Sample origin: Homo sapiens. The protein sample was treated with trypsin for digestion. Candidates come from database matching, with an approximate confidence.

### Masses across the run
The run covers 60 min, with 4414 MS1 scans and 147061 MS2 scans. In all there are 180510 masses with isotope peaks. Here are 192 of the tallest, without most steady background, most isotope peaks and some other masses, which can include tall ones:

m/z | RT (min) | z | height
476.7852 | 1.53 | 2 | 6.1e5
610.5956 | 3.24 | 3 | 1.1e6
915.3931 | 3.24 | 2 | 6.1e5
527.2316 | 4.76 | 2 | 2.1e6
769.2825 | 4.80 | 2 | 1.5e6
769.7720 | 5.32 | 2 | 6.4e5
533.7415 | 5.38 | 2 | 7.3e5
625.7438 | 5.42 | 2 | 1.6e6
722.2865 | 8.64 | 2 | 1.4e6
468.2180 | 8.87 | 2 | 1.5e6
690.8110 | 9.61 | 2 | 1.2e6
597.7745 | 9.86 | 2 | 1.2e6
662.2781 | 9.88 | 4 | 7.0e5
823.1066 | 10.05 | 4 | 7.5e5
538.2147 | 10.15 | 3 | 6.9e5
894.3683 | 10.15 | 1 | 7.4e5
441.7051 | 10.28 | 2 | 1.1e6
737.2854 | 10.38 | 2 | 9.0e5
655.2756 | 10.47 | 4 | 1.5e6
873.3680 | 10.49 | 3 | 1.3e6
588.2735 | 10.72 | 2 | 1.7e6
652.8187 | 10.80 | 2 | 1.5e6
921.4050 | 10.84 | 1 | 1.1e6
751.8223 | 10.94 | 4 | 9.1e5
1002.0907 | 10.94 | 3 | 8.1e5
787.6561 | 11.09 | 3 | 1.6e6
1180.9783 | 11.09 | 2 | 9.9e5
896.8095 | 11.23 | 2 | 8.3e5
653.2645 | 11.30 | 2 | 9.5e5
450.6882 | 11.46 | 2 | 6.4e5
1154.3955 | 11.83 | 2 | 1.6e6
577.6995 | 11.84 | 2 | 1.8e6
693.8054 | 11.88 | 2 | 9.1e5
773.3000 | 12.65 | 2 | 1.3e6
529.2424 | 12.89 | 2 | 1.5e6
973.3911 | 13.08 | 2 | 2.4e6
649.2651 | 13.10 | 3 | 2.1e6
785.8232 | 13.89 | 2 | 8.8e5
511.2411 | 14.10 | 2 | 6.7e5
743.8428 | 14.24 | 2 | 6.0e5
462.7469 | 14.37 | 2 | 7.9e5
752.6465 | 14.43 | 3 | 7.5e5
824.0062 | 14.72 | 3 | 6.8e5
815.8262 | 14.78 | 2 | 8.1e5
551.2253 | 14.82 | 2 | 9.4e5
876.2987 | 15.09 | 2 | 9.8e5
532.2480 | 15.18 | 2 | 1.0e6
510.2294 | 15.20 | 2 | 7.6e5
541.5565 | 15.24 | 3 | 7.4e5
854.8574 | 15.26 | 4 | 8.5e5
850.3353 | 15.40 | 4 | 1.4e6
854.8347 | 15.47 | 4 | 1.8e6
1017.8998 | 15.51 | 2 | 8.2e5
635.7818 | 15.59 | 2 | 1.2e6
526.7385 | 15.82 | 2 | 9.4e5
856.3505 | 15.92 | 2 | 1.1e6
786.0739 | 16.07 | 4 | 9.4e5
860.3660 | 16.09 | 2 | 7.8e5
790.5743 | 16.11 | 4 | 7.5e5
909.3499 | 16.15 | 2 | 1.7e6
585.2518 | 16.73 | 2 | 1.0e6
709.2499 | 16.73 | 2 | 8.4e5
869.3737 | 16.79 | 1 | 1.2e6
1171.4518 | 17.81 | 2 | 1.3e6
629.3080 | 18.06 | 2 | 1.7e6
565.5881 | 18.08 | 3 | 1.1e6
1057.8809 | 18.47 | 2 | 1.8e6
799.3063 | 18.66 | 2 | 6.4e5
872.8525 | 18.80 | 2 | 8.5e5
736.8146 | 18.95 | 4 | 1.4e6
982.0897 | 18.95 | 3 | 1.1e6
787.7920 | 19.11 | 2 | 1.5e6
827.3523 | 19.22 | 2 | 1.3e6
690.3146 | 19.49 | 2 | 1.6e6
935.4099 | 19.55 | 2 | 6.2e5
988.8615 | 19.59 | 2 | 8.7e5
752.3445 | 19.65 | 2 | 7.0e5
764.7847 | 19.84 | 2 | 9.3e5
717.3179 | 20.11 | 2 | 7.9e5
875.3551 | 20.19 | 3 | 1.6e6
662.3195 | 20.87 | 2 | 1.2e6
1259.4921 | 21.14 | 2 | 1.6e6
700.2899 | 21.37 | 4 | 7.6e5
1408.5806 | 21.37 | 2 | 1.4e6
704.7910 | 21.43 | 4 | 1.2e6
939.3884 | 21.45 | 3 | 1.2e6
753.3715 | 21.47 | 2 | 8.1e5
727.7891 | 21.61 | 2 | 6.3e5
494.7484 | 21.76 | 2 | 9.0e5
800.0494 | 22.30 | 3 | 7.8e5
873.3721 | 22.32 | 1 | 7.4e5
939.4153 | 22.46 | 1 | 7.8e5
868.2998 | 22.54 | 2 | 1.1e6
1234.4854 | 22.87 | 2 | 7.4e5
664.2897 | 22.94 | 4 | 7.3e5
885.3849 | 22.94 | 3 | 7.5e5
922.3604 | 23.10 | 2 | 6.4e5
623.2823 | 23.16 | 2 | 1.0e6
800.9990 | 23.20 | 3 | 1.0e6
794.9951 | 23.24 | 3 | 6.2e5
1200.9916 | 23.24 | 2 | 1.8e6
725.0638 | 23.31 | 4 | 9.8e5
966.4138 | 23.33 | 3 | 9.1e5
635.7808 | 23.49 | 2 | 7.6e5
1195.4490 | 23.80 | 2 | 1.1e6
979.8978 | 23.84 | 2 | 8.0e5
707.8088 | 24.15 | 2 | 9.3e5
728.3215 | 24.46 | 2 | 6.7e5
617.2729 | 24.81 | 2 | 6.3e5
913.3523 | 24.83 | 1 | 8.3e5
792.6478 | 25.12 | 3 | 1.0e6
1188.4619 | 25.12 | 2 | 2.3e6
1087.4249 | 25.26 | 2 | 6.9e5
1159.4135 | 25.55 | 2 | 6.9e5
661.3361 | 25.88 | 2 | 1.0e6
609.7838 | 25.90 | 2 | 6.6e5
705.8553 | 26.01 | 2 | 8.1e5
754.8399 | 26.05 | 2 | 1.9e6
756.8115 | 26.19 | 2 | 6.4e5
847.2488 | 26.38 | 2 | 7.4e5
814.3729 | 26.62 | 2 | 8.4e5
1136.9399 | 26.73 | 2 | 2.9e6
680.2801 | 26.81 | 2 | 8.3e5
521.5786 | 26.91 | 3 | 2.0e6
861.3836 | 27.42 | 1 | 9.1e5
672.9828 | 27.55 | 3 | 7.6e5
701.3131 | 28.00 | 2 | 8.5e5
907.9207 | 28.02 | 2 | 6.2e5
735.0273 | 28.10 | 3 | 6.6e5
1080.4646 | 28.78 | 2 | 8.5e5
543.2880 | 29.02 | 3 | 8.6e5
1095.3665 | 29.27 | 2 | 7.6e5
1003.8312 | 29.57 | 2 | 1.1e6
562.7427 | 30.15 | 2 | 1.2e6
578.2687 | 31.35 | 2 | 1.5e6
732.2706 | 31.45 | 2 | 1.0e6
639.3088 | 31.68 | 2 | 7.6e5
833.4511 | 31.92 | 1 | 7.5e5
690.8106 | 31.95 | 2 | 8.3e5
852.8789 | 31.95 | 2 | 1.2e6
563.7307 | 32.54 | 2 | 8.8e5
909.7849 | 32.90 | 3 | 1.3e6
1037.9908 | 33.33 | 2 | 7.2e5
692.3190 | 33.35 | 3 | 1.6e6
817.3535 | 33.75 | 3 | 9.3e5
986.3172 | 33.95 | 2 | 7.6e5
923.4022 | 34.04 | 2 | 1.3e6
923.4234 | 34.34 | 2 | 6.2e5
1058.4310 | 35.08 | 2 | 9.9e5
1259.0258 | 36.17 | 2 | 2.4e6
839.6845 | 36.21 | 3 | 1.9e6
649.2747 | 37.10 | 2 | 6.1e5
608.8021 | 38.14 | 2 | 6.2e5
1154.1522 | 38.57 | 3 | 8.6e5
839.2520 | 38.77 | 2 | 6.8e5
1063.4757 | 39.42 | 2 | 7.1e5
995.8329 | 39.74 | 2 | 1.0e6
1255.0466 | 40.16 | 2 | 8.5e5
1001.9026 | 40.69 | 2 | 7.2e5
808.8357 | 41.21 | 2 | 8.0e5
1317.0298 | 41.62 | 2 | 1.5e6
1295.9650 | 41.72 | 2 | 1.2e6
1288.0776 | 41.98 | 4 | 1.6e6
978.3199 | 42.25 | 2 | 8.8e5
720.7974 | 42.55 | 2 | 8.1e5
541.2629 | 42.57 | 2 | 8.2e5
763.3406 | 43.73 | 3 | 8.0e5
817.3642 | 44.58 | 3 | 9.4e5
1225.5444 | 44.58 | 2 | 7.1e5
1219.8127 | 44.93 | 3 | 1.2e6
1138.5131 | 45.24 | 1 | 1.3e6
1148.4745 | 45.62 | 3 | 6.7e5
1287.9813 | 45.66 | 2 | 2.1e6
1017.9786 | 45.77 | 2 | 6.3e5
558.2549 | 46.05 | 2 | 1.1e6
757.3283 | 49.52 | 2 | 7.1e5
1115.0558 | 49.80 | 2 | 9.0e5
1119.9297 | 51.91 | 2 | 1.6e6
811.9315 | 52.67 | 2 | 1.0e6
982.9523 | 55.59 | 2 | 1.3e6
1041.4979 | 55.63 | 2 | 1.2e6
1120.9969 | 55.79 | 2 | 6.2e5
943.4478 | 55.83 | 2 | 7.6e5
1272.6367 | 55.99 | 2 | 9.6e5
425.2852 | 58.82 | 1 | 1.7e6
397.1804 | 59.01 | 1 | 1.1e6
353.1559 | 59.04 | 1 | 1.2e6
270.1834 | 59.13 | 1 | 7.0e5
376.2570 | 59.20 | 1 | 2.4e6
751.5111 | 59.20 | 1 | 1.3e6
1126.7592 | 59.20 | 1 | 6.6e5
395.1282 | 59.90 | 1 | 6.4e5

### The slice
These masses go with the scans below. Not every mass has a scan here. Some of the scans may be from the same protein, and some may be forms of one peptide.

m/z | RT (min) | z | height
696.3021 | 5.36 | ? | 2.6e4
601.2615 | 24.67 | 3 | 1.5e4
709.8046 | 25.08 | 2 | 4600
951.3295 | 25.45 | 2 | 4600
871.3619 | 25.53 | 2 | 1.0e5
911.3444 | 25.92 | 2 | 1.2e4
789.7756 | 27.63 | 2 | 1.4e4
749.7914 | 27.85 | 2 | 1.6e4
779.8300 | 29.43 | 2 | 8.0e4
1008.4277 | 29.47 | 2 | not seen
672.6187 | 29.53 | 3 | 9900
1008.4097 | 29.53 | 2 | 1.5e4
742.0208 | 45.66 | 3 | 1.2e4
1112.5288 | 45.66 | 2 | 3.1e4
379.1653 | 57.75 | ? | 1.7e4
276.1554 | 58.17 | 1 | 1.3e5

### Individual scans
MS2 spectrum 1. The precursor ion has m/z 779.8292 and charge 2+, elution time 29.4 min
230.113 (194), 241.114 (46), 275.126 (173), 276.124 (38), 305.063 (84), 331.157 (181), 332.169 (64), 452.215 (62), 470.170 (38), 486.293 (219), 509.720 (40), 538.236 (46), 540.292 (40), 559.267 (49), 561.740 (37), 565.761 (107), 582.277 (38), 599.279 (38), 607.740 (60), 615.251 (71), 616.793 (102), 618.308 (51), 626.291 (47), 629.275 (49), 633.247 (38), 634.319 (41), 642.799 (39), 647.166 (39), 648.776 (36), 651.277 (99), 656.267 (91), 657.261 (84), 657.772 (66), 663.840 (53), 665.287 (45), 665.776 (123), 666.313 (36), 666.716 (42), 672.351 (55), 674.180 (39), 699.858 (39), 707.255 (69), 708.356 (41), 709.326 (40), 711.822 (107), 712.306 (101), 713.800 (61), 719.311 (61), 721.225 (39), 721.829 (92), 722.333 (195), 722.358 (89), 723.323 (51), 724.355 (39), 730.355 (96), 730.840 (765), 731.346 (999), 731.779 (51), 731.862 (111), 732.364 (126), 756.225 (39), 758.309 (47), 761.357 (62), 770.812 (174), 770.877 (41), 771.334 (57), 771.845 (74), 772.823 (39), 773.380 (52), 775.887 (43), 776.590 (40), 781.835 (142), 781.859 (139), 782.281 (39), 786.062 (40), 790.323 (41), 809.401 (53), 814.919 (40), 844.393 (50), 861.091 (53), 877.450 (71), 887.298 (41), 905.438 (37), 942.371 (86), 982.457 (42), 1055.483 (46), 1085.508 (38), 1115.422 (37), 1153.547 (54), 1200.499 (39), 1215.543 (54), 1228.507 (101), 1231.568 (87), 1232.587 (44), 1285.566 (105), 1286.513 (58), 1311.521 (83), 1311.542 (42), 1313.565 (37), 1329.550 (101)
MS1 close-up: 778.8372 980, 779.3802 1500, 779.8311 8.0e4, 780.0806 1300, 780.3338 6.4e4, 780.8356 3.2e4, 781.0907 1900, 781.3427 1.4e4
Proposed peptide: S[Phospho]HTSEGAHLDITPN
Match confidence: 95%
From: Protein NDRG1 (NDRG1, Q92597)
Annotation:
ion	m/z
y2	230.11
b2	305.06
y3	331.16
y5	559.27
b11-H3PO4 2+	565.76
b12-H2O 2+	656.27
b12 2+	665.29
y6	672.35
b13 2+	713.80
precursor-H3PO4 2+	730.84
precursor-H3PO4 2+ iso1	731.35
precursor-H2O 2+	770.81
y7	809.40
b8	887.30
b10	1115.42
y11	1153.55
a11	1200.50
b11	1228.51
b12-H3PO4	1231.57
b12-H2O	1311.54
b12	1329.55

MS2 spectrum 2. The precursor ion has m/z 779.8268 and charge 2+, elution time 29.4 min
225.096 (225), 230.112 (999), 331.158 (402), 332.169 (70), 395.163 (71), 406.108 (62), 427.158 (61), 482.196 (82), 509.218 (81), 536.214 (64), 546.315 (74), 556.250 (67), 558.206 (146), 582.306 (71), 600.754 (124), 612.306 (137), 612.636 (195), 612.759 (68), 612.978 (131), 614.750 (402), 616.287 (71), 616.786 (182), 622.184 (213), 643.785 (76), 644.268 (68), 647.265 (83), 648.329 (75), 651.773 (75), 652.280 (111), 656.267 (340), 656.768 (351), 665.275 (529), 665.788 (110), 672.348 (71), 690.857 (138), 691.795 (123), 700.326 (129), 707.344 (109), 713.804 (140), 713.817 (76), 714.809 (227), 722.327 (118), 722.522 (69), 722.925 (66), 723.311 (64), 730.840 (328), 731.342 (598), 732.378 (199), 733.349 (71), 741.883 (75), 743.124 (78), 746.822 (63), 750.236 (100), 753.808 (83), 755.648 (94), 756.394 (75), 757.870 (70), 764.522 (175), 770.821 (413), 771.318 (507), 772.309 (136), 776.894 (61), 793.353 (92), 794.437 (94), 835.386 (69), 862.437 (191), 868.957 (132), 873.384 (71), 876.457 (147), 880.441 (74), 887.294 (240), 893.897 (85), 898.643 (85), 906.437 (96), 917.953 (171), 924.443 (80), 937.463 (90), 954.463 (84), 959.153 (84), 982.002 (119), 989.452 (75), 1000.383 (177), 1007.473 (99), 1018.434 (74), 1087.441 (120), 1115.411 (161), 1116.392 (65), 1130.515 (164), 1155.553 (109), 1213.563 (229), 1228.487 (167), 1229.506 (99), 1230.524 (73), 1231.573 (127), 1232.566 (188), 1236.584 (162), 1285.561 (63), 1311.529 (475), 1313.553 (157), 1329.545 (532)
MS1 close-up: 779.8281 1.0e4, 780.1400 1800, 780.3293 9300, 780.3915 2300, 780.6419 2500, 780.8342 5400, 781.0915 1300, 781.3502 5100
Same precursor as scan 1 and at about the same time. A modification may sit on another residue here, which would move the fragments between the two sites. Shared peaks include that scan's b10, b11, b12, b12 2+, b13 2+, y2, y3 and y6.
Proposed peptide: SHT[Phospho]SEGAHLDITPN
Match confidence: 85%
Competing matches: SHTS[Phospho]EGAHLDITPN (10%)
Positional isomers that this scan does not fully resolve.
From: Protein NDRG1 (NDRG1, Q92597)
Annotation (first sequence):
ion	m/z
b2	225.10
y2	230.11
y3	331.16
b4-H3PO4	395.16
b3	406.11
b10-H3PO4 2+	509.22
b10 2+	558.21
b11 2+	614.75
b12-H3PO4 2+	616.29
b5	622.18
b12-H2O 2+	656.27
b12-H2O 2+ iso1	656.77
b12 2+	665.28
y6	672.35
b13 2+	713.80
precursor-H3PO4 2+	730.84
b7	750.24
precursor-H2O 2+	770.82
precursor-NH3 2+	771.32
y8-H2O	862.44
y8	880.44
b8	887.29
y9	937.46
b9	1000.38
b10	1115.41
b11-H3PO4	1130.52
b11	1228.49
b12-H3PO4	1231.57
b12-H3PO4 iso1	1232.57
y12-H3PO4	1236.58
b12-H2O	1311.53
b12	1329.55

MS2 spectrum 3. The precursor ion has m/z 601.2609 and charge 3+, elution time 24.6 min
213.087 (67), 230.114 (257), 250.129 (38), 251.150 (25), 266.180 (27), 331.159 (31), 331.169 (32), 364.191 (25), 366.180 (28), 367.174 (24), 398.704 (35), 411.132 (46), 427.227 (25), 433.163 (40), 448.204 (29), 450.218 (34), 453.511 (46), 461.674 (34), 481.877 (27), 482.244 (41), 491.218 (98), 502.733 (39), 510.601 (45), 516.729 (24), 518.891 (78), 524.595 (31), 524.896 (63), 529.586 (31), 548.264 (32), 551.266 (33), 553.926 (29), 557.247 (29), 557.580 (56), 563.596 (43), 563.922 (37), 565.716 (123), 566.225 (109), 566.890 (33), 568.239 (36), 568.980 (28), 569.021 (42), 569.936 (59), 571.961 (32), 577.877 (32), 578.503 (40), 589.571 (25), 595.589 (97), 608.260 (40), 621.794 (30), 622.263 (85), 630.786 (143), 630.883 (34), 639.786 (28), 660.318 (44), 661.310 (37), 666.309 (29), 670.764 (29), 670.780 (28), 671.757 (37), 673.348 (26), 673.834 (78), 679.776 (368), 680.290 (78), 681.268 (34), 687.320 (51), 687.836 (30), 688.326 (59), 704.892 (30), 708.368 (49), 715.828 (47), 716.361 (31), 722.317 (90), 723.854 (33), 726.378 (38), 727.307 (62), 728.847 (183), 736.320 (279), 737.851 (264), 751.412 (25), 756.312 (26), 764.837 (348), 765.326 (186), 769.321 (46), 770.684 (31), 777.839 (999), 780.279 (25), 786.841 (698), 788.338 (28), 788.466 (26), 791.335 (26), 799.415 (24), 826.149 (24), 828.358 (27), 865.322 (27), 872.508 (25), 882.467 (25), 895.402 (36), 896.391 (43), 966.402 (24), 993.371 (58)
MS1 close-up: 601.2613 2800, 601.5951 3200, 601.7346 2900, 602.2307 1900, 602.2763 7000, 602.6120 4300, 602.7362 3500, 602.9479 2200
Proposed peptide: SRS[Phospho]HTSEGAHLDITPN
Match confidence: 45%
Competing matches: S[Phospho]RSHTSEGAHLDITPN (40%); SRSHT[Phospho]SEGAHLDITPN (5%); SRSHTS[Phospho]EGAHLDITPN (5%)
Positional isomers that this scan does not fully resolve.
From: Protein NDRG1 (NDRG1, Q92597)
Annotation (first sequence):
ion	m/z
y2-NH3	213.09
y2	230.11
internal HL	251.15
y3	331.16
b3	411.13
y4-NH3	427.23
b7 2+	433.16
b9-H3PO4 2+	448.20
b4-H3PO4	450.22
b8 2+	461.67
b10-H3PO4 2+	516.73
b5-H3PO4	551.27
b10 2+	565.72
precursor-NH3 3+	595.59
b11 2+	622.26
b12-H3PO4 2+	630.79
b12-H2O 2+	670.78
b12 2+	679.78
b13-H3PO4 2+	687.32
b13-H2O 2+	727.31
b13 2+	736.32
b14-H3PO4 2+	737.85
b14-H2O 2+	777.84
b14 2+	786.84
b7	865.32
b9-H3PO4	895.40
b9	993.37

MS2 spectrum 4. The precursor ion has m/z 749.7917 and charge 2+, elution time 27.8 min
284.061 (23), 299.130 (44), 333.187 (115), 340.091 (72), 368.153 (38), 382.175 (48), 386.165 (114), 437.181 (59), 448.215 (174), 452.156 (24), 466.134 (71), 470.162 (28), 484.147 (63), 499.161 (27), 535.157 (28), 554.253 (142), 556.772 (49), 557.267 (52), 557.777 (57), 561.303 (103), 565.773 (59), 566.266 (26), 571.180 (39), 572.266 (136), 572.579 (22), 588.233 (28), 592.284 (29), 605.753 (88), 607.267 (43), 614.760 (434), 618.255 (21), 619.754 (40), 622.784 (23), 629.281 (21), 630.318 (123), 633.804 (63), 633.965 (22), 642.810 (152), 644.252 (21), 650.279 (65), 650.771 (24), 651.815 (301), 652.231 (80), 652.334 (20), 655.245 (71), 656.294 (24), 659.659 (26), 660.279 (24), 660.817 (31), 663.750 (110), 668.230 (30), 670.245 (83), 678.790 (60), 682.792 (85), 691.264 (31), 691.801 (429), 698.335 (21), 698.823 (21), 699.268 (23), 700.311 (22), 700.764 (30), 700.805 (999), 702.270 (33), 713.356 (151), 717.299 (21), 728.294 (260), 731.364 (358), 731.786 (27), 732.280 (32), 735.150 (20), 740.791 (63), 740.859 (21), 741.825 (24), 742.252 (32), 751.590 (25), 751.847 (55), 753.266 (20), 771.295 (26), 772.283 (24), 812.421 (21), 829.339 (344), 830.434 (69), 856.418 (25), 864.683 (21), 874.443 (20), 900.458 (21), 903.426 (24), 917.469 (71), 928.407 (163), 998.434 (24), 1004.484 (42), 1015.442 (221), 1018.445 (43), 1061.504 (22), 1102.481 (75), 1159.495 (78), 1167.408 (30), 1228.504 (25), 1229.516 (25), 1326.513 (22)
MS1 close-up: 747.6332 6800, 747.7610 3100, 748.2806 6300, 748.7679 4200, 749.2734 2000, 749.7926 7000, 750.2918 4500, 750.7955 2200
Proposed peptide: TAS[Phospho]GSSVTS[Phospho]LDGTR
Match confidence: 99%
From: Protein NDRG1 (NDRG1, Q92597)
Annotation:
ion	m/z
b4-H3PO4	299.13
y3	333.19
b3	340.09
b5-H3PO4	386.17
y4	448.22
b5-H2O	466.13
b5	484.15
y5	561.30
b6	571.18
b7-H3PO4	572.27
y12-H3PO4 2+	614.76
y6-H3PO4	630.32
y13-H3PO4 2+	650.28
b7-H2O	652.23
y12-NH3 2+	655.25
y12 2+	663.75
b7	670.25
y13 2+	699.27
precursor-H3PO4 2+	700.81
y6	728.29
y7-H3PO4	731.36
precursor-H2O 2+	740.79
b8	771.30
y7	829.34
y8-H3PO4	830.43
y9-H3PO4	917.47
y8	928.41
y9-NH3	998.43
y10-H3PO4	1004.48
y9	1015.44
y11-H3PO4	1061.50
y10	1102.48
y11	1159.50
y12-H3PO4	1228.50
y12-H3PO4 iso1	1229.52
y12	1326.51

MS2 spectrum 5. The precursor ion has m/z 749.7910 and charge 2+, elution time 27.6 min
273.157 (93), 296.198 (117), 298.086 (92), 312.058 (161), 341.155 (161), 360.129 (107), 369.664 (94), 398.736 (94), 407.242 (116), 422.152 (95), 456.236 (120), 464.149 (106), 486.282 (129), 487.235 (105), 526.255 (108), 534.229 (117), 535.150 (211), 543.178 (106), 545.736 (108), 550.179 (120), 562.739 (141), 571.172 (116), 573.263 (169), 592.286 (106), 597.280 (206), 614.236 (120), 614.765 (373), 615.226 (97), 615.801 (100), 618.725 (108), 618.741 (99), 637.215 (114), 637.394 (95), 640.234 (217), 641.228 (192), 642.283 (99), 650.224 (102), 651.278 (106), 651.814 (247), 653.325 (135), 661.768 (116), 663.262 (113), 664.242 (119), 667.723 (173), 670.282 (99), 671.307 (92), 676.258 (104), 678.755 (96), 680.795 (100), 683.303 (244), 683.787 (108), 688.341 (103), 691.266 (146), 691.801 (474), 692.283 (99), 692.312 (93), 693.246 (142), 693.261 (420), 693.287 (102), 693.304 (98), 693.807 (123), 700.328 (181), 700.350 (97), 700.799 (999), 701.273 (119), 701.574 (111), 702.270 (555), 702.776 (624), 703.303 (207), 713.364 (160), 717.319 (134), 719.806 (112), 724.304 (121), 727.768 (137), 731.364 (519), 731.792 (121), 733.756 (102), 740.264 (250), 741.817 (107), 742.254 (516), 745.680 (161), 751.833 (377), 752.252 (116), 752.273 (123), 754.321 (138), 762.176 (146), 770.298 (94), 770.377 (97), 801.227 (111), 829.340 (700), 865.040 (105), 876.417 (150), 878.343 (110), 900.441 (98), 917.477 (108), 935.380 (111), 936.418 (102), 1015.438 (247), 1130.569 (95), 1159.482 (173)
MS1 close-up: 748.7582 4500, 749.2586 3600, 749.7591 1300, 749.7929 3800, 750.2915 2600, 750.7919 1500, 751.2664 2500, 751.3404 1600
Proposed peptide: TAS[Phospho]GSSVTSLDGT[Phospho]R
Match confidence: 20%
Competing matches: TAS[Phospho]GSSVTS[Phospho]LDGTR (20%); TASGS[Phospho]SVTSLDGT[Phospho]R (20%); TASGS[Phospho]SVTS[Phospho]LDGTR (20%)
Positional isomers that this scan does not fully resolve.
From: Protein NDRG1 (NDRG1, Q92597), if the peptide is right
Annotation (first sequence):
ion	m/z
a6	543.18
b6	571.17
y12-H3PO4 2+	614.77
precursor-H3PO4 2+	700.80
y7-H3PO4	731.36
y7	829.34
y9-H3PO4	917.48
y9	1015.44
y11	1159.48

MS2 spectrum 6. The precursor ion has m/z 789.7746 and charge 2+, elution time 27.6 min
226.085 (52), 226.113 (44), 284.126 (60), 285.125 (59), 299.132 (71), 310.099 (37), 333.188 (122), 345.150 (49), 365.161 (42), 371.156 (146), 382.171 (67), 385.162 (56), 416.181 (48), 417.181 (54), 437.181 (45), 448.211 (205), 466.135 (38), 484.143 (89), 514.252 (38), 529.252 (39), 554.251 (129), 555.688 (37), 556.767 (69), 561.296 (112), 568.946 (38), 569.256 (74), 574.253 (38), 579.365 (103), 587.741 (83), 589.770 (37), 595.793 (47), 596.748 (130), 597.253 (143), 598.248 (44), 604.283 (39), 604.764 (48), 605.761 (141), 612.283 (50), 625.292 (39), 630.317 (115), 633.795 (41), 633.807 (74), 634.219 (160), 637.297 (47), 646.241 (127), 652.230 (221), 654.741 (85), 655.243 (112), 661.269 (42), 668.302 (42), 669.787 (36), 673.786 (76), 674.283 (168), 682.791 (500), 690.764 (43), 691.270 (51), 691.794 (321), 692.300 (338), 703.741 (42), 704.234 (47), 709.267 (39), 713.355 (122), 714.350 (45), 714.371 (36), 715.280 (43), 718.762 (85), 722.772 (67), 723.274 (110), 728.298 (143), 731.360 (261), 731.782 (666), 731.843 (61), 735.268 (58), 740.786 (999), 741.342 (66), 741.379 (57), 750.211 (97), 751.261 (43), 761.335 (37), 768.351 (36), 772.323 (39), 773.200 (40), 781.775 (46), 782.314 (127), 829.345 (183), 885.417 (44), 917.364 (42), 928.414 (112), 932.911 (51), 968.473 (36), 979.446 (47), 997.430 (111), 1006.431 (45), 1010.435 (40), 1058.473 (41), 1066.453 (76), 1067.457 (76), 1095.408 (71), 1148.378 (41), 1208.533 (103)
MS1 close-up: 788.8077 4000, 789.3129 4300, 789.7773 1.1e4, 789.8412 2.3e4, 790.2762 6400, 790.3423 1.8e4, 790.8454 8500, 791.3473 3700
Against scan 4, the neutral mass is about 79.97 Da heavier. Recurring here: scan 4's b5, y3, y4, y5, y6, y7 and y8. Moved by the same mass, divided by the ion's charge: scan 4's b7 to 750.21, y9 to 1095.41, y12 2+ to 703.74.
Proposed peptide: TAS[Phospho]GSS[Phospho]VTS[Phospho]LDGTR
Match confidence: 65%
Competing matches: TASGS[Phospho]S[Phospho]VTS[Phospho]LDGTR (25%)
Positional isomers that this scan does not fully resolve.
From: Protein NDRG1 (NDRG1, Q92597)
Annotation (first sequence):
ion	m/z
b4-H3PO4	299.13
y3	333.19
y4	448.21
b5-H2O	466.14
b5	484.14
y5	561.30
y6-H3PO4	630.32
b7-H3PO4	652.23
y12-H3PO4 2+	654.74
y12-H3PO4 2+ iso1	655.24
y12 2+	703.74
y6	728.30
y7-H3PO4	731.36
precursor-H3PO4 2+	740.79
b7	750.21
y7	829.35
y8	928.41
y9-H3PO4	997.43
y9	1095.41
b11-H3PO4	1148.38

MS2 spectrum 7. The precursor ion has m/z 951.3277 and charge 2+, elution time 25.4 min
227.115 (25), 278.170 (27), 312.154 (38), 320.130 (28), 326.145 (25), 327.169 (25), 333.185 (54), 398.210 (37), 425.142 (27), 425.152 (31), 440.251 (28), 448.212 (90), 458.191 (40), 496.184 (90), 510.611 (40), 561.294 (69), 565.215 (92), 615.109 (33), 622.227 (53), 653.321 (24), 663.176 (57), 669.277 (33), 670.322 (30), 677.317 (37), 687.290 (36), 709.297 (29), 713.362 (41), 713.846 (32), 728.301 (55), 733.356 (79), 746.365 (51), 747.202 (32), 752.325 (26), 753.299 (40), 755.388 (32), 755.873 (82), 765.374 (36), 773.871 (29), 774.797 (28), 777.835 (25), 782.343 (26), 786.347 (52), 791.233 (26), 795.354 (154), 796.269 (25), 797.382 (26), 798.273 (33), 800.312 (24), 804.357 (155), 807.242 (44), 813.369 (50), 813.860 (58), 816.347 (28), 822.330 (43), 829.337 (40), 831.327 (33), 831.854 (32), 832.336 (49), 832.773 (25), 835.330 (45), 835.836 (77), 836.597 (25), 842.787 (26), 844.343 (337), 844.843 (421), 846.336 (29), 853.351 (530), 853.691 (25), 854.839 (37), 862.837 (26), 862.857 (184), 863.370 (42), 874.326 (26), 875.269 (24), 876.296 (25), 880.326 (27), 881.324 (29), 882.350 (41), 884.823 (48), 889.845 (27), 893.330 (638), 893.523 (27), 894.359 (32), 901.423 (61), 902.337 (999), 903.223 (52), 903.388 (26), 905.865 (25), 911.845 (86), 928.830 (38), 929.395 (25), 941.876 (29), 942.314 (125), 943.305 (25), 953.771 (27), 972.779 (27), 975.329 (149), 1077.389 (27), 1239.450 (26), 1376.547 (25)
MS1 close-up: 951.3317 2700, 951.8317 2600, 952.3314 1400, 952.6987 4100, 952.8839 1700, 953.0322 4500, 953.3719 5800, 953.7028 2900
Proposed peptide: S[Phospho]RTAS[Phospho]GSS[Phospho]VTS[Phospho]LDGTR
Match confidence: 45%
Competing matches: SRT[Phospho]AS[Phospho]GSS[Phospho]VTS[Phospho]LDGTR (15%); S[Phospho]RTAS[Phospho]GS[Phospho]SVTS[Phospho]LDGTR (10%); S[Phospho]RTAS[Phospho]GSS[Phospho]VT[Phospho]SLDGTR (5%)
Positional isomers that this scan does not fully resolve.
From: Protein NDRG1 (NDRG1, Q92597), if the peptide is right
Annotation (first sequence):
ion	m/z
b3-H3PO4	327.17
y3	333.19
b4-H3PO4	398.21
b3	425.15
y4	448.21
b4	496.18
y5	561.29
b5-H3PO4	565.22
b6-H3PO4	622.23
b5	663.18
y6	728.30
b7	807.24
y7	829.34
precursor-H3PO4 2+	902.34
precursor-H2O 2+	942.31
b9-H3PO4	975.33
y9-H2O	1077.39
y11	1239.45

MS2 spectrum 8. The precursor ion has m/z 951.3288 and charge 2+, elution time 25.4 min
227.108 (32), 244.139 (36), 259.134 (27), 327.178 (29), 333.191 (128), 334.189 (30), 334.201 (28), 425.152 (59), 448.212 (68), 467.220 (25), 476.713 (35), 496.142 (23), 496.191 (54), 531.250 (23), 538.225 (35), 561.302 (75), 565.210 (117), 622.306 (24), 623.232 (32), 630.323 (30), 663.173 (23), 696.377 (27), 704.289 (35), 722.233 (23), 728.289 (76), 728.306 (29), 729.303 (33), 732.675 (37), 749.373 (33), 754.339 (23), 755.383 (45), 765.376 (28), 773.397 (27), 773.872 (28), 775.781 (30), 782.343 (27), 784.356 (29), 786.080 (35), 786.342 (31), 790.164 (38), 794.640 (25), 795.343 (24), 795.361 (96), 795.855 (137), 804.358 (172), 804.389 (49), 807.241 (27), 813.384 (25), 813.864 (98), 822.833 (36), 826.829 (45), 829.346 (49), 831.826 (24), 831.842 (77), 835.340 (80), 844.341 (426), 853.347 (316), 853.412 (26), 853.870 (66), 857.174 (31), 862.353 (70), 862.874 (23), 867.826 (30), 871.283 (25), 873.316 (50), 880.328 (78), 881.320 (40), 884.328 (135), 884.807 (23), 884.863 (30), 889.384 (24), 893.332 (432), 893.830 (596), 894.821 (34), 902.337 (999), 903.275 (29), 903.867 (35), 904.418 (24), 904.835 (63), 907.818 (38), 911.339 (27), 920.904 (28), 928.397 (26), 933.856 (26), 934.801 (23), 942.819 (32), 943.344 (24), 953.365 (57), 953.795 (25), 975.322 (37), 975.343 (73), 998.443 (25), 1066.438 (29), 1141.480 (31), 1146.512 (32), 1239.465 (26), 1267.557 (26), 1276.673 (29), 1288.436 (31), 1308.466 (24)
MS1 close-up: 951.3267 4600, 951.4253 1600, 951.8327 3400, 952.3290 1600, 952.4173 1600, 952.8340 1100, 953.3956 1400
Proposed peptide: S[Phospho]RTAS[Phospho]GSS[Phospho]VTS[Phospho]LDGTR
Match confidence: 45%
Competing matches: SRT[Phospho]AS[Phospho]GSS[Phospho]VTS[Phospho]LDGTR (40%)
Positional isomers that this scan does not fully resolve.
From: Protein NDRG1 (NDRG1, Q92597)
Annotation (first sequence):
ion	m/z
b3-H3PO4	327.18
y3	333.19
b3	425.15
y4	448.21
b4	496.19
y5	561.30
b5-H3PO4	565.21
y6-H3PO4	630.32
y6	728.31
b7	807.24
y7	829.35
y15 2+	867.83
precursor-H3PO4 2+	902.34
y8	928.40
precursor-NH3 2+	942.82
b9-H3PO4	975.34
y11-H3PO4	1141.48
y11	1239.47
y12-H3PO4	1308.47

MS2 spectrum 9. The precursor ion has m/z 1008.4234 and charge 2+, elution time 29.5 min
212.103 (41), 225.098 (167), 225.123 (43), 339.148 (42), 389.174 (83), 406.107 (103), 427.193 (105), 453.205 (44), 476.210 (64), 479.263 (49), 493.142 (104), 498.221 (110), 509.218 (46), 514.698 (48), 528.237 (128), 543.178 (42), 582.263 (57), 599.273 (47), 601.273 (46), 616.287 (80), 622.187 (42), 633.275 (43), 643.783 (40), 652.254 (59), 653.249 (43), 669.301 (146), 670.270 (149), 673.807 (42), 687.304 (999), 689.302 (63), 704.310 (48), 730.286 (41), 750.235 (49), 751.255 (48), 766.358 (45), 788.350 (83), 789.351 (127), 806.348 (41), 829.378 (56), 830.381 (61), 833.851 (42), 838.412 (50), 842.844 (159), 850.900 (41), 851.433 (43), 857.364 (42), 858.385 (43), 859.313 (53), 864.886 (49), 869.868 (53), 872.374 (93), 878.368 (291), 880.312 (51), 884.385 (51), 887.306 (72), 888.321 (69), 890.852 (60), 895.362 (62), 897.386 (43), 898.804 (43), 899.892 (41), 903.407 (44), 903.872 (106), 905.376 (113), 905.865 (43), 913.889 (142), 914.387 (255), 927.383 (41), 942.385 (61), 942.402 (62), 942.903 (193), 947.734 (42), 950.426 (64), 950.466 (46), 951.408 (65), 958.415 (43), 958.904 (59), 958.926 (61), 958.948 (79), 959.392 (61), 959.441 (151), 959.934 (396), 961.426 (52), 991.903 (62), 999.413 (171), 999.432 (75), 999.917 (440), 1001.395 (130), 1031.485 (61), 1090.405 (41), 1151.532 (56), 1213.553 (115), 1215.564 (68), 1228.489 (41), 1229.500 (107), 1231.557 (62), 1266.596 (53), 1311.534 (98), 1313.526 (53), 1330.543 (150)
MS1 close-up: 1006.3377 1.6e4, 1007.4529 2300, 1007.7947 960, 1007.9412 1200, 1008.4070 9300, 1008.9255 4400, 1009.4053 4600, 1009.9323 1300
Against scan 1, this peptide measures about 457.19 Da heavier. The peaks in common include scan 1's b8 and b11. Shifted by that mass, divided by the ion's charge: that scan's b13 2+ to 942.40 (b19 2+ here), y2 to 687.30 (y8 here), y3 to 788.35 (y9 here), y7 to 1266.60 (y13 here).
Proposed peptide: SHT[Phospho]SEGAHLDITPNSGAAGN
Match confidence: 60%
Competing matches: SHTS[Phospho]EGAHLDITPNSGAAGN (30%)
Positional isomers that this scan does not fully resolve.
From: Protein NDRG1 (NDRG1, Q92597)
Annotation (first sequence):
ion	m/z
internal PN	212.10
b2	225.10
y5	389.17
b3	406.11
internal PNSGA	427.19
y6	476.21
internal HLDI	479.26
b4	493.14
b10-H3PO4 2+	509.22
b12-H3PO4 2+	616.29
b5	622.19
y8-H2O	669.30
y8-NH3	670.27
y8	687.30
b7	750.24
y9	788.35
b17-H3PO4 2+	829.38
b16-H2O 2+	833.85
b16 2+	842.84
a8	859.31
b18-H3PO4 2+	864.89
b17-NH3 2+	869.87
b17 2+	878.37
b8	887.31
b18-NH3 2+	905.38
b18 2+	913.89
b18 2+ iso1	914.39
b19 2+	942.40
precursor-H3PO4 2+	959.44
precursor-H2O 2+	999.41
y11-NH3	999.43
precursor-NH3 2+	999.92
b11	1228.49
b12-H3PO4	1231.56
y13	1266.60
b12-H2O	1311.53

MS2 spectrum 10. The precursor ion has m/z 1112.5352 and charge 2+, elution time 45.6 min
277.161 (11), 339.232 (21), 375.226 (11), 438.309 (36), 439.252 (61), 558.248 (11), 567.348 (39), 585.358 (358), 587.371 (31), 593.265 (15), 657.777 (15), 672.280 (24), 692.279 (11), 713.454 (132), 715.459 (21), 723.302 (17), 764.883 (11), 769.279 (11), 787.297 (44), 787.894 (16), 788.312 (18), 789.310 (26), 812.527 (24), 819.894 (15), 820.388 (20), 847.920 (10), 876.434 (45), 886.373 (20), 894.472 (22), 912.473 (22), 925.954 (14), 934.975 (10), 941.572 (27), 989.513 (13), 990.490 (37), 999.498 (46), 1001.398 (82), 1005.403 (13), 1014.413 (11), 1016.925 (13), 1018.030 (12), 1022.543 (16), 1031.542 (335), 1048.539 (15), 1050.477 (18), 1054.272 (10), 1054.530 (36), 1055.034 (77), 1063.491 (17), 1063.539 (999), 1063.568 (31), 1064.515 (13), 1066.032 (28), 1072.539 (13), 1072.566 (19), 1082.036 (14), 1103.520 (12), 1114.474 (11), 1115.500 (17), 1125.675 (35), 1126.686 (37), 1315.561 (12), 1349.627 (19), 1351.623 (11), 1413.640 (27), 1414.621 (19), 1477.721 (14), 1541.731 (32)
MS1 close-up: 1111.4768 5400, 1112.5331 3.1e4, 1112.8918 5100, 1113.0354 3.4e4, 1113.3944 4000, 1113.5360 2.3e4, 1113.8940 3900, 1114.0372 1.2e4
Proposed peptide: [Acetyl]-S[Phospho]REM[Oxidation]QDVDLAEVKPLVEK
Match confidence: 99%
From: Protein NDRG1 (NDRG1, Q92597)
Annotation:
ion	m/z
y3	375.23
internal VKPL	438.31
internal PLVE	439.25
y5-H2O	567.35
y5	585.36
b10-H3PO4 2+	593.27
b11-H3PO4 2+	657.78
b5-H3PO4	672.28
y6	713.45
b6-H3PO4	787.30
y7	812.53
b14-H3PO4 2+	819.89
b14-H3PO4 2+ iso1	820.39
b15-H3PO4 2+	876.43
b7-H3PO4	886.37
b16-H3PO4 2+	925.95
y8	941.57
b17-H3PO4 2+	990.49
y17-NH3 2+	999.50
b8-H3PO4	1001.40
precursor-H3PO4 2+	1063.54
precursor-H2O 2+	1103.52
b9-H3PO4	1114.47
y10	1125.68
y10 iso1	1126.69
b12-H3PO4	1413.64
b13-H3PO4	1541.73

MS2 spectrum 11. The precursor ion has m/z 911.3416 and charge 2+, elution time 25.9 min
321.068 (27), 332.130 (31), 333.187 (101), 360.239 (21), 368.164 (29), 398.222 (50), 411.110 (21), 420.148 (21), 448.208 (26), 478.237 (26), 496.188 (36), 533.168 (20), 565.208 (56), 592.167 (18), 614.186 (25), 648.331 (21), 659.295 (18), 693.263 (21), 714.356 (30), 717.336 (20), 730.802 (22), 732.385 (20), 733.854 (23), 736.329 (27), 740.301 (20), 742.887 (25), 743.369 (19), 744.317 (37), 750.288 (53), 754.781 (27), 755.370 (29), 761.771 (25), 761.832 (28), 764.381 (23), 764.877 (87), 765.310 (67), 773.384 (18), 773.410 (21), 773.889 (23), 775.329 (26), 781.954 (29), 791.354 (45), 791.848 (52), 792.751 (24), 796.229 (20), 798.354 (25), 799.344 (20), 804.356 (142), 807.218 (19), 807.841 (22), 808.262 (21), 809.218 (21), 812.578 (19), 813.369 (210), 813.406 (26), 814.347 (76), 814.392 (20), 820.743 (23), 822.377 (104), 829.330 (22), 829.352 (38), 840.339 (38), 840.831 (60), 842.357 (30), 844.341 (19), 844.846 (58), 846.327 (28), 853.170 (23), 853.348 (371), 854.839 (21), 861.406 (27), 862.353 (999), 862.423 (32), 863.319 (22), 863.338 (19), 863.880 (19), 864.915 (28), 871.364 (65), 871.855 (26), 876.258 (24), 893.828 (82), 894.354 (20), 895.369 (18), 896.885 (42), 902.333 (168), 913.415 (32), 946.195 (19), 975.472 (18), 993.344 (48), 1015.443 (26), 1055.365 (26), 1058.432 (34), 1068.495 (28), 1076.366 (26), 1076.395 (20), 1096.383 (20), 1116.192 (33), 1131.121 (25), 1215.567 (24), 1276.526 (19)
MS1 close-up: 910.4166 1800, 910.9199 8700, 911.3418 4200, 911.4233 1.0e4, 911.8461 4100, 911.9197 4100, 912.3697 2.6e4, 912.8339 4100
Proposed peptide: S[Phospho]RTAS[Phospho]GSSVT[Phospho]SLDGTR
Match confidence: 45%
Competing matches: SRT[Phospho]AS[Phospho]GSSVT[Phospho]SLDGTR (10%); S[Phospho]RTAS[Phospho]GSSVTS[Phospho]LDGTR (5%); S[Phospho]RTASGS[Phospho]SVT[Phospho]SLDGTR (5%)
Positional isomers that this scan does not fully resolve.
From: Protein NDRG1 (NDRG1, Q92597), if the peptide is right
Annotation (first sequence):
ion	m/z
y3	333.19
y4	448.21
b4	496.19
b5-H3PO4	565.21
y6	648.33
y7	829.35
precursor-H3PO4 2+	862.35
b8-H2O	876.26
b9-H3PO4	895.37
precursor-H2O 2+	902.33
b9	993.34
y9	1015.44
b10-H3PO4	1076.40

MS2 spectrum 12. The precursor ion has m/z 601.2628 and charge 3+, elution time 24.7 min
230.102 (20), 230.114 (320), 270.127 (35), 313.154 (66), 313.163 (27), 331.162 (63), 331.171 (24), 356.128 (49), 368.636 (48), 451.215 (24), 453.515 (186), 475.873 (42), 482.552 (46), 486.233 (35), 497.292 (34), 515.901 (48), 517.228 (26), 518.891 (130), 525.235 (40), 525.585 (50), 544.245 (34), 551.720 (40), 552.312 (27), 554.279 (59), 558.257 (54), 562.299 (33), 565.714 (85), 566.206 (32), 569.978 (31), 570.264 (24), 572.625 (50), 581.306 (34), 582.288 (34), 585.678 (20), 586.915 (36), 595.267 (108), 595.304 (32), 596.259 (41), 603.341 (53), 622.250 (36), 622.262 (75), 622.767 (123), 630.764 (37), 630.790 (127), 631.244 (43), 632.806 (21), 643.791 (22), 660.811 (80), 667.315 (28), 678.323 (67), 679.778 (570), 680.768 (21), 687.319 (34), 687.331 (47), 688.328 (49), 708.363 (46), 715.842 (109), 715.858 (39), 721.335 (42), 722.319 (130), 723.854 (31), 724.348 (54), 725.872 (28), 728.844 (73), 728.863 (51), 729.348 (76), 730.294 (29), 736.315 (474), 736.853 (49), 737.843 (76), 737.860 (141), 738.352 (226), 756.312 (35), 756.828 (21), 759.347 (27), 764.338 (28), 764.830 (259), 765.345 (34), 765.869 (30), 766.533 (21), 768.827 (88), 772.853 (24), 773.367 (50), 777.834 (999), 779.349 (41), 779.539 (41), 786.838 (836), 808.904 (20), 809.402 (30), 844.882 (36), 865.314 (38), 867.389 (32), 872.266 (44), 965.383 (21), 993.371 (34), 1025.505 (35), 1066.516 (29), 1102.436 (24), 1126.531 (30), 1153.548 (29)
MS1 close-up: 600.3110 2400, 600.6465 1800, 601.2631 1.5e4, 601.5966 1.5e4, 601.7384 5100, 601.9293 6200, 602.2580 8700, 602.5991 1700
Against scan 1, the neutral mass is about 243.12 Da heavier. Shared peaks include scan 1's y2, y3, y7 and y11. Moved by the same mass, divided by the ion's charge: that scan's b12 2+ to 786.84 (b14 2+ here).
Proposed peptide: S[Phospho]RSHTSEGAHLDITPN
Match confidence: 60%
Competing matches: SRS[Phospho]HTSEGAHLDITPN (20%); SRSHT[Phospho]SEGAHLDITPN (10%); SRSHTS[Phospho]EGAHLDITPN (5%)
Positional isomers that this scan does not fully resolve.
From: Protein NDRG1 (NDRG1, Q92597)
Annotation (first sequence):
ion	m/z
y2	230.11
y3-H2O	313.15
b3-H3PO4	313.16
y3	331.16
b6 2+	368.64
y10-NH3 2+	525.24
b10 2+	565.71
precursor-H2O 3+	595.27
b11 2+	622.26
b12-H3PO4 2+	630.79
b5-H2O	631.24
b12 2+	679.78
y13-H2O 2+	687.32
b13-H3PO4 2+	687.33
b13 2+	736.32
b14-H3PO4 2+	737.86
b14-H2O 2+	777.83
b14 2+	786.84
y15-H2O 2+	808.90
y7	809.40
b7	865.31
a9	965.38
b9	993.37
y10	1066.52
y11	1153.55

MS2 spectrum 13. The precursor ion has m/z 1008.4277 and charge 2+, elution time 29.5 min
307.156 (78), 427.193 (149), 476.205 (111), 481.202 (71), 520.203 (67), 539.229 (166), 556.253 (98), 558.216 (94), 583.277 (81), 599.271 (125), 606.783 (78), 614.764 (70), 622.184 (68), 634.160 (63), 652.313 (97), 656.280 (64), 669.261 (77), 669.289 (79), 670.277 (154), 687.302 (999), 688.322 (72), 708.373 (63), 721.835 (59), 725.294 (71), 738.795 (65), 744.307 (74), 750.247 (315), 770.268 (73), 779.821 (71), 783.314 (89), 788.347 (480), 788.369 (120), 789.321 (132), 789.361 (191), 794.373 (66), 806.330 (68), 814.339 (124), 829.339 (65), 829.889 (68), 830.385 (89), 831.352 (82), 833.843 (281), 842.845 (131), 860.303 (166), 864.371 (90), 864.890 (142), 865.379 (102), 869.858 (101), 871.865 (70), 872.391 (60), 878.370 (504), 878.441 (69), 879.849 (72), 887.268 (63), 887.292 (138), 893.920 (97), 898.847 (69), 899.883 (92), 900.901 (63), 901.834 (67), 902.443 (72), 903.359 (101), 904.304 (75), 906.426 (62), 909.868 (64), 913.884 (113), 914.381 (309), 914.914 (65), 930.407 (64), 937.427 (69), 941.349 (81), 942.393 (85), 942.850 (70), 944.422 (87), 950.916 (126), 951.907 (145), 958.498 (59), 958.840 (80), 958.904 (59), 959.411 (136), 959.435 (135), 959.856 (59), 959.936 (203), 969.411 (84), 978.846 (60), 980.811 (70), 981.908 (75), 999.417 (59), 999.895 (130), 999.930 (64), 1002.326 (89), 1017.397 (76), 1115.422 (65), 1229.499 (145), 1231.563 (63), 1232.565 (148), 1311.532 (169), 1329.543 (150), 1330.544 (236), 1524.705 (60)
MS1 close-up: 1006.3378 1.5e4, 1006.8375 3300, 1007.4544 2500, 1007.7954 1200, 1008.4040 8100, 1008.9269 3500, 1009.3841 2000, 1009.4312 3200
Against scan 1, this peptide measures about 457.20 Da heavier. Recurring here: that scan's b8, b10 and b12. Shifted by that mass, divided by the ion's charge: that scan's b13 2+ to 942.39 (b19 2+ here), y2 to 687.30 (y8 here), y3 to 788.35 (y9 here).
Proposed peptide: SHTS[Phospho]EGAHLDITPNSGAAGN
Match confidence: 50%
Competing matches: SHT[Phospho]SEGAHLDITPNSGAAGN (35%); S[Phospho]HTSEGAHLDITPNSGAAGN (10%)
Positional isomers that this scan does not fully resolve.
From: Protein NDRG1 (NDRG1, Q92597)
Annotation (first sequence):
ion	m/z
internal PNSGA	427.19
y6	476.21
b10 2+	558.22
b5	622.18
b12-H2O 2+	656.28
y8-H2O	669.29
y8-NH3	670.28
y8	687.30
b14-H3PO4 2+	721.84
b7	750.25
y9	788.35
b8-H3PO4	789.32
b15 2+	814.34
b16-H2O 2+	833.84
b16 2+	842.85
b18-H3PO4 2+	864.89
b17-NH3 2+	869.86
b17 2+	878.37
b8	887.29
b18 2+	913.88
b19 2+	942.39
precursor-H3PO4 2+	959.44
precursor-H3PO4 2+ iso1	959.94
precursor-H2O 2+	999.42
precursor-NH3 2+	999.90
b10	1115.42
b12-H3PO4	1231.56
b12-H2O	1311.53
b12	1329.54
b12 iso1	1330.54

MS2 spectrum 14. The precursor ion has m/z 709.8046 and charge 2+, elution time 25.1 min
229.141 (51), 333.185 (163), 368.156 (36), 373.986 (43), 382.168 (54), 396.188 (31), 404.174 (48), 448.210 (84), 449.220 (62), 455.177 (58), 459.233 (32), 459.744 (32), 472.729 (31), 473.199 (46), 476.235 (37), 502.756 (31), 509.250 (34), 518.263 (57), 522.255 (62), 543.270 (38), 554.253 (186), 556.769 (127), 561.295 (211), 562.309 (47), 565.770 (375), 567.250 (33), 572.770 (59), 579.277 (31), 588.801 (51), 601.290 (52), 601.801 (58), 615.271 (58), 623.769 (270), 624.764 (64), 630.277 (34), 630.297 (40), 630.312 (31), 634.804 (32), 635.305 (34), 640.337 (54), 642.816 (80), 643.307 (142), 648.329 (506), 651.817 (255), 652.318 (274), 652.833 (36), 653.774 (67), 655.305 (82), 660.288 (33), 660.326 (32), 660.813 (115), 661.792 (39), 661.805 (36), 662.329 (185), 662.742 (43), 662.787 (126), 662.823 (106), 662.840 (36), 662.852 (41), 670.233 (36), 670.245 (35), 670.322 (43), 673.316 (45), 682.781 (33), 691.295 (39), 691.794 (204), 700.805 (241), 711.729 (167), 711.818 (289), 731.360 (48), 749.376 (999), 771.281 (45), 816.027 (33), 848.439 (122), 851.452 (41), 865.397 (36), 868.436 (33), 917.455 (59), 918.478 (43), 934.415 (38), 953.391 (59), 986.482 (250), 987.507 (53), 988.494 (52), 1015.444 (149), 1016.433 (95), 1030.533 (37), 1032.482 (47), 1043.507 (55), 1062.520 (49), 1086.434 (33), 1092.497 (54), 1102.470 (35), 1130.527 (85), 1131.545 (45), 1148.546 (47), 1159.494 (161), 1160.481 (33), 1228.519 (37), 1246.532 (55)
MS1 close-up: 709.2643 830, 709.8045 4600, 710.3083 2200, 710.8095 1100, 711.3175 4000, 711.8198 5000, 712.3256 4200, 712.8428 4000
Against scan 4, the neutral mass is about 79.97 Da lighter. Shared peaks include that scan's b7, b8, y3, y4, y5, y9, y10 and y11. Moved by the same mass: scan 4's b5 to 404.17, y6 to 648.33, y7 to 749.38, y8 to 848.44, y12 to 1246.53.
Proposed peptide: TASGSS[Phospho]VTSLDGTR
Match confidence: 99%
From: Protein NDRG1 (NDRG1, Q92597)
Annotation:
ion	m/z
y3	333.19
b5	404.17
y4	448.21
y9-H3PO4 2+	459.23
b6-H3PO4	473.20
y10-H3PO4 2+	502.76
y5	561.30
y12 2+	623.77
y6-H2O	630.31
y6	648.33
precursor-H3PO4 2+	660.81
b7	670.25
b8-H3PO4	673.32
precursor-H2O 2+	700.81
y7-H2O	731.36
y7	749.38
b8	771.28
y8	848.44
y9-H3PO4	917.46
b10-H2O	953.39
y9	1015.44
b11	1086.43
y10	1102.47
y12-H3PO4	1148.55
y11	1159.49
y12-H2O	1228.52
y12	1246.53

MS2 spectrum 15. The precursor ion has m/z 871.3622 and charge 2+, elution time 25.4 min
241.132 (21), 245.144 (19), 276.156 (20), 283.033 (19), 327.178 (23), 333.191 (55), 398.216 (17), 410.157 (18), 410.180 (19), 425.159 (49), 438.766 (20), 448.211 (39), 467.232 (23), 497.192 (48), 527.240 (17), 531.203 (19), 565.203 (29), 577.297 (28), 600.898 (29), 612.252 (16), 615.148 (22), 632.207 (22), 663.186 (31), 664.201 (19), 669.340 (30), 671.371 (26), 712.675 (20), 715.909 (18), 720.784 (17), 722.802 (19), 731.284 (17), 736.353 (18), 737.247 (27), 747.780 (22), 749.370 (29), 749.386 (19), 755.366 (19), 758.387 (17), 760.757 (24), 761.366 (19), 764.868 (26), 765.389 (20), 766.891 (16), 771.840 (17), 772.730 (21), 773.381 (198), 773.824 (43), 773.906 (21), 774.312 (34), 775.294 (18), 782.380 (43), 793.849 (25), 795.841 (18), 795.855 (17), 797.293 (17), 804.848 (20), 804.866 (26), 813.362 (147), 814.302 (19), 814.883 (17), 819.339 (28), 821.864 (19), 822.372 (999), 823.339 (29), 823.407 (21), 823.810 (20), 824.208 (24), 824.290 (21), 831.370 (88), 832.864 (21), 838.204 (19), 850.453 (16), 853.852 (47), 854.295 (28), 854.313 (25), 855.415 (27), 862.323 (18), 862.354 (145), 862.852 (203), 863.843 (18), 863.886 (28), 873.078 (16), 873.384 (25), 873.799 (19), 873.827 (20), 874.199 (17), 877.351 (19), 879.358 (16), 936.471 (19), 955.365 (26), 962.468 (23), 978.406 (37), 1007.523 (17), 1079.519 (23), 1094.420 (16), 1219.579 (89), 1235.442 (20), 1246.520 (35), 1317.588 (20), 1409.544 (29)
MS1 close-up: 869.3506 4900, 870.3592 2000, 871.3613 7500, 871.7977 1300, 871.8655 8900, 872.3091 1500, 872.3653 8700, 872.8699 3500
Proposed peptide: S[Phospho]RTASGSS[Phospho]VTSLDGTR
Match confidence: 25%
Competing matches: S[Phospho]RTASGS[Phospho]SVTSLDGTR (20%); S[Phospho]RTAS[Phospho]GSSVTSLDGTR (20%); S[Phospho]RTASGSSVTS[Phospho]LDGTR (5%)
Positional isomers that this scan does not fully resolve.
From: Protein NDRG1 (NDRG1, Q92597), if the peptide is right
Annotation (first sequence):
ion	m/z
b3-H3PO4	327.18
y3	333.19
b4-H3PO4	398.22
b3	425.16
y4	448.21
y7	749.39
b15-H2O 2+	775.29
precursor-H3PO4 2+	822.37
precursor-H2O 2+	862.35
precursor-NH3 2+	862.85
b10	1094.42
y13	1317.59
b13	1409.54

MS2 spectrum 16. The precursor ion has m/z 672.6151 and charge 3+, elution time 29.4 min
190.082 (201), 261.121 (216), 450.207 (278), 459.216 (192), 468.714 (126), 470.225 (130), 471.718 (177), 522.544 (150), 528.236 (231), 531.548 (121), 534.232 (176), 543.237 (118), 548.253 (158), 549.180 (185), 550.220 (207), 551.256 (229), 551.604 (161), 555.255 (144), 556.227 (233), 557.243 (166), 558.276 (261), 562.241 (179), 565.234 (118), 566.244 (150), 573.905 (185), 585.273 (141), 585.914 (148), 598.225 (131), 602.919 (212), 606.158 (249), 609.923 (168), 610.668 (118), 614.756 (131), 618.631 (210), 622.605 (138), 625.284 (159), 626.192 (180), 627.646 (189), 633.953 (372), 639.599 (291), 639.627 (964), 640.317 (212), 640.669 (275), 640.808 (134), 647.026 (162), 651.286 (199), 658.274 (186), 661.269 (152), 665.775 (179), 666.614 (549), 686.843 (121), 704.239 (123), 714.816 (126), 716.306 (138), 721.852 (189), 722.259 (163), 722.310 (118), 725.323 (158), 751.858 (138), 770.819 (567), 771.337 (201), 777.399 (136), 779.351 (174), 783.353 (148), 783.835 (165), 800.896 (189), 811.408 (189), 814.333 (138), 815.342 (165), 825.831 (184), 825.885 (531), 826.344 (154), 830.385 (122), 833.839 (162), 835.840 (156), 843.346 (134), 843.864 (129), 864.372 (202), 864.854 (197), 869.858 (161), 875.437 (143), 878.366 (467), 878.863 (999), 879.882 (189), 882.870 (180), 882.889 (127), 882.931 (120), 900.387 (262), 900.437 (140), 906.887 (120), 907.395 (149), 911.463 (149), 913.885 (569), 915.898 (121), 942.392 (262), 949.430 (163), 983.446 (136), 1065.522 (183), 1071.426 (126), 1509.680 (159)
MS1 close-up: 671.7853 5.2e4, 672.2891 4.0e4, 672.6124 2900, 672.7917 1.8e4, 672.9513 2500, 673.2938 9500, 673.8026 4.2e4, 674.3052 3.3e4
Proposed peptide: S[Phospho]HTSEGAHLDITPNSGAAGN
Match confidence: 20%
Competing matches: SHTSEGAHLDIT[Phospho]PNSGAAGN (10%); SHTS[Phospho]EGAHLDITPNSGAAGN (10%)
Positional isomers that this scan does not fully resolve.
From: Protein NDRG1 (NDRG1, Q92597), if the peptide is right
Annotation (first sequence):
ion	m/z
y2	190.08
y3	261.12
b11 2+	614.76
y13-NH3 2+	625.28
precursor-H2O 3+	666.61
b14 2+	770.82
y9-NH3	771.34
b15 2+	814.33
b16-H2O 2+	833.84
b17-NH3 2+	869.86
b17 2+	878.37
b18 2+	913.89
b19 2+	942.39

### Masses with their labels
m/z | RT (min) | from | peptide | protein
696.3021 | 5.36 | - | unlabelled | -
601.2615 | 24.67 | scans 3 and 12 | S[Phospho]RSHTSEGAHLDITPN (site uncertain) | NDRG1
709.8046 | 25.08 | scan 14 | TASGSS[Phospho]VTSLDGTR | NDRG1
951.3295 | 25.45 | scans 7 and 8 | S[Phospho]RTAS[Phospho]GSS[Phospho]VTS[Phospho]LDGTR (only a guess) | NDRG1, if the peptide is right
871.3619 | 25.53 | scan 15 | S[Phospho]RTASGSS[Phospho]VTSLDGTR (only a guess) | NDRG1, if the peptide is right
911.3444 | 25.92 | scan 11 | S[Phospho]RTAS[Phospho]GSSVT[Phospho]SLDGTR (only a guess) | NDRG1, if the peptide is right
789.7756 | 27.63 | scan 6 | TAS[Phospho]GSS[Phospho]VTS[Phospho]LDGTR (site uncertain) | NDRG1
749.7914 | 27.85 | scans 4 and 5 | TAS[Phospho]GSSVTS[Phospho]LDGTR | NDRG1
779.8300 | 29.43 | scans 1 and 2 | S[Phospho]HTSEGAHLDITPN | NDRG1
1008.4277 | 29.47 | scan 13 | SHTS[Phospho]EGAHLDITPNSGAAGN (site uncertain) | NDRG1
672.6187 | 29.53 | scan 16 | S[Phospho]HTSEGAHLDITPNSGAAGN (only a guess) | NDRG1, if the peptide is right
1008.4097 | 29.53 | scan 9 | SHT[Phospho]SEGAHLDITPNSGAAGN (site uncertain) | NDRG1
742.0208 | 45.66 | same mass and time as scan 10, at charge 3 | [Acetyl]-S[Phospho]REM[Oxidation]QDVDLAEVKPLVEK | NDRG1
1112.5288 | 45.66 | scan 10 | [Acetyl]-S[Phospho]REM[Oxidation]QDVDLAEVKPLVEK | NDRG1
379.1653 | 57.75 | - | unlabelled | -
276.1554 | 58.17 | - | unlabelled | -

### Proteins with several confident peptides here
- Scans 1, 2, 3, 4, 6, 8, 9, 10, 12, 13 and 14: 6 peptides of Protein NDRG1 (NDRG1, Q92597). These scans cover residues 2-19, 326-341 and 362-383 of its 394 residues. Scans 5, 7, 11, 15 and 16 may belong here too.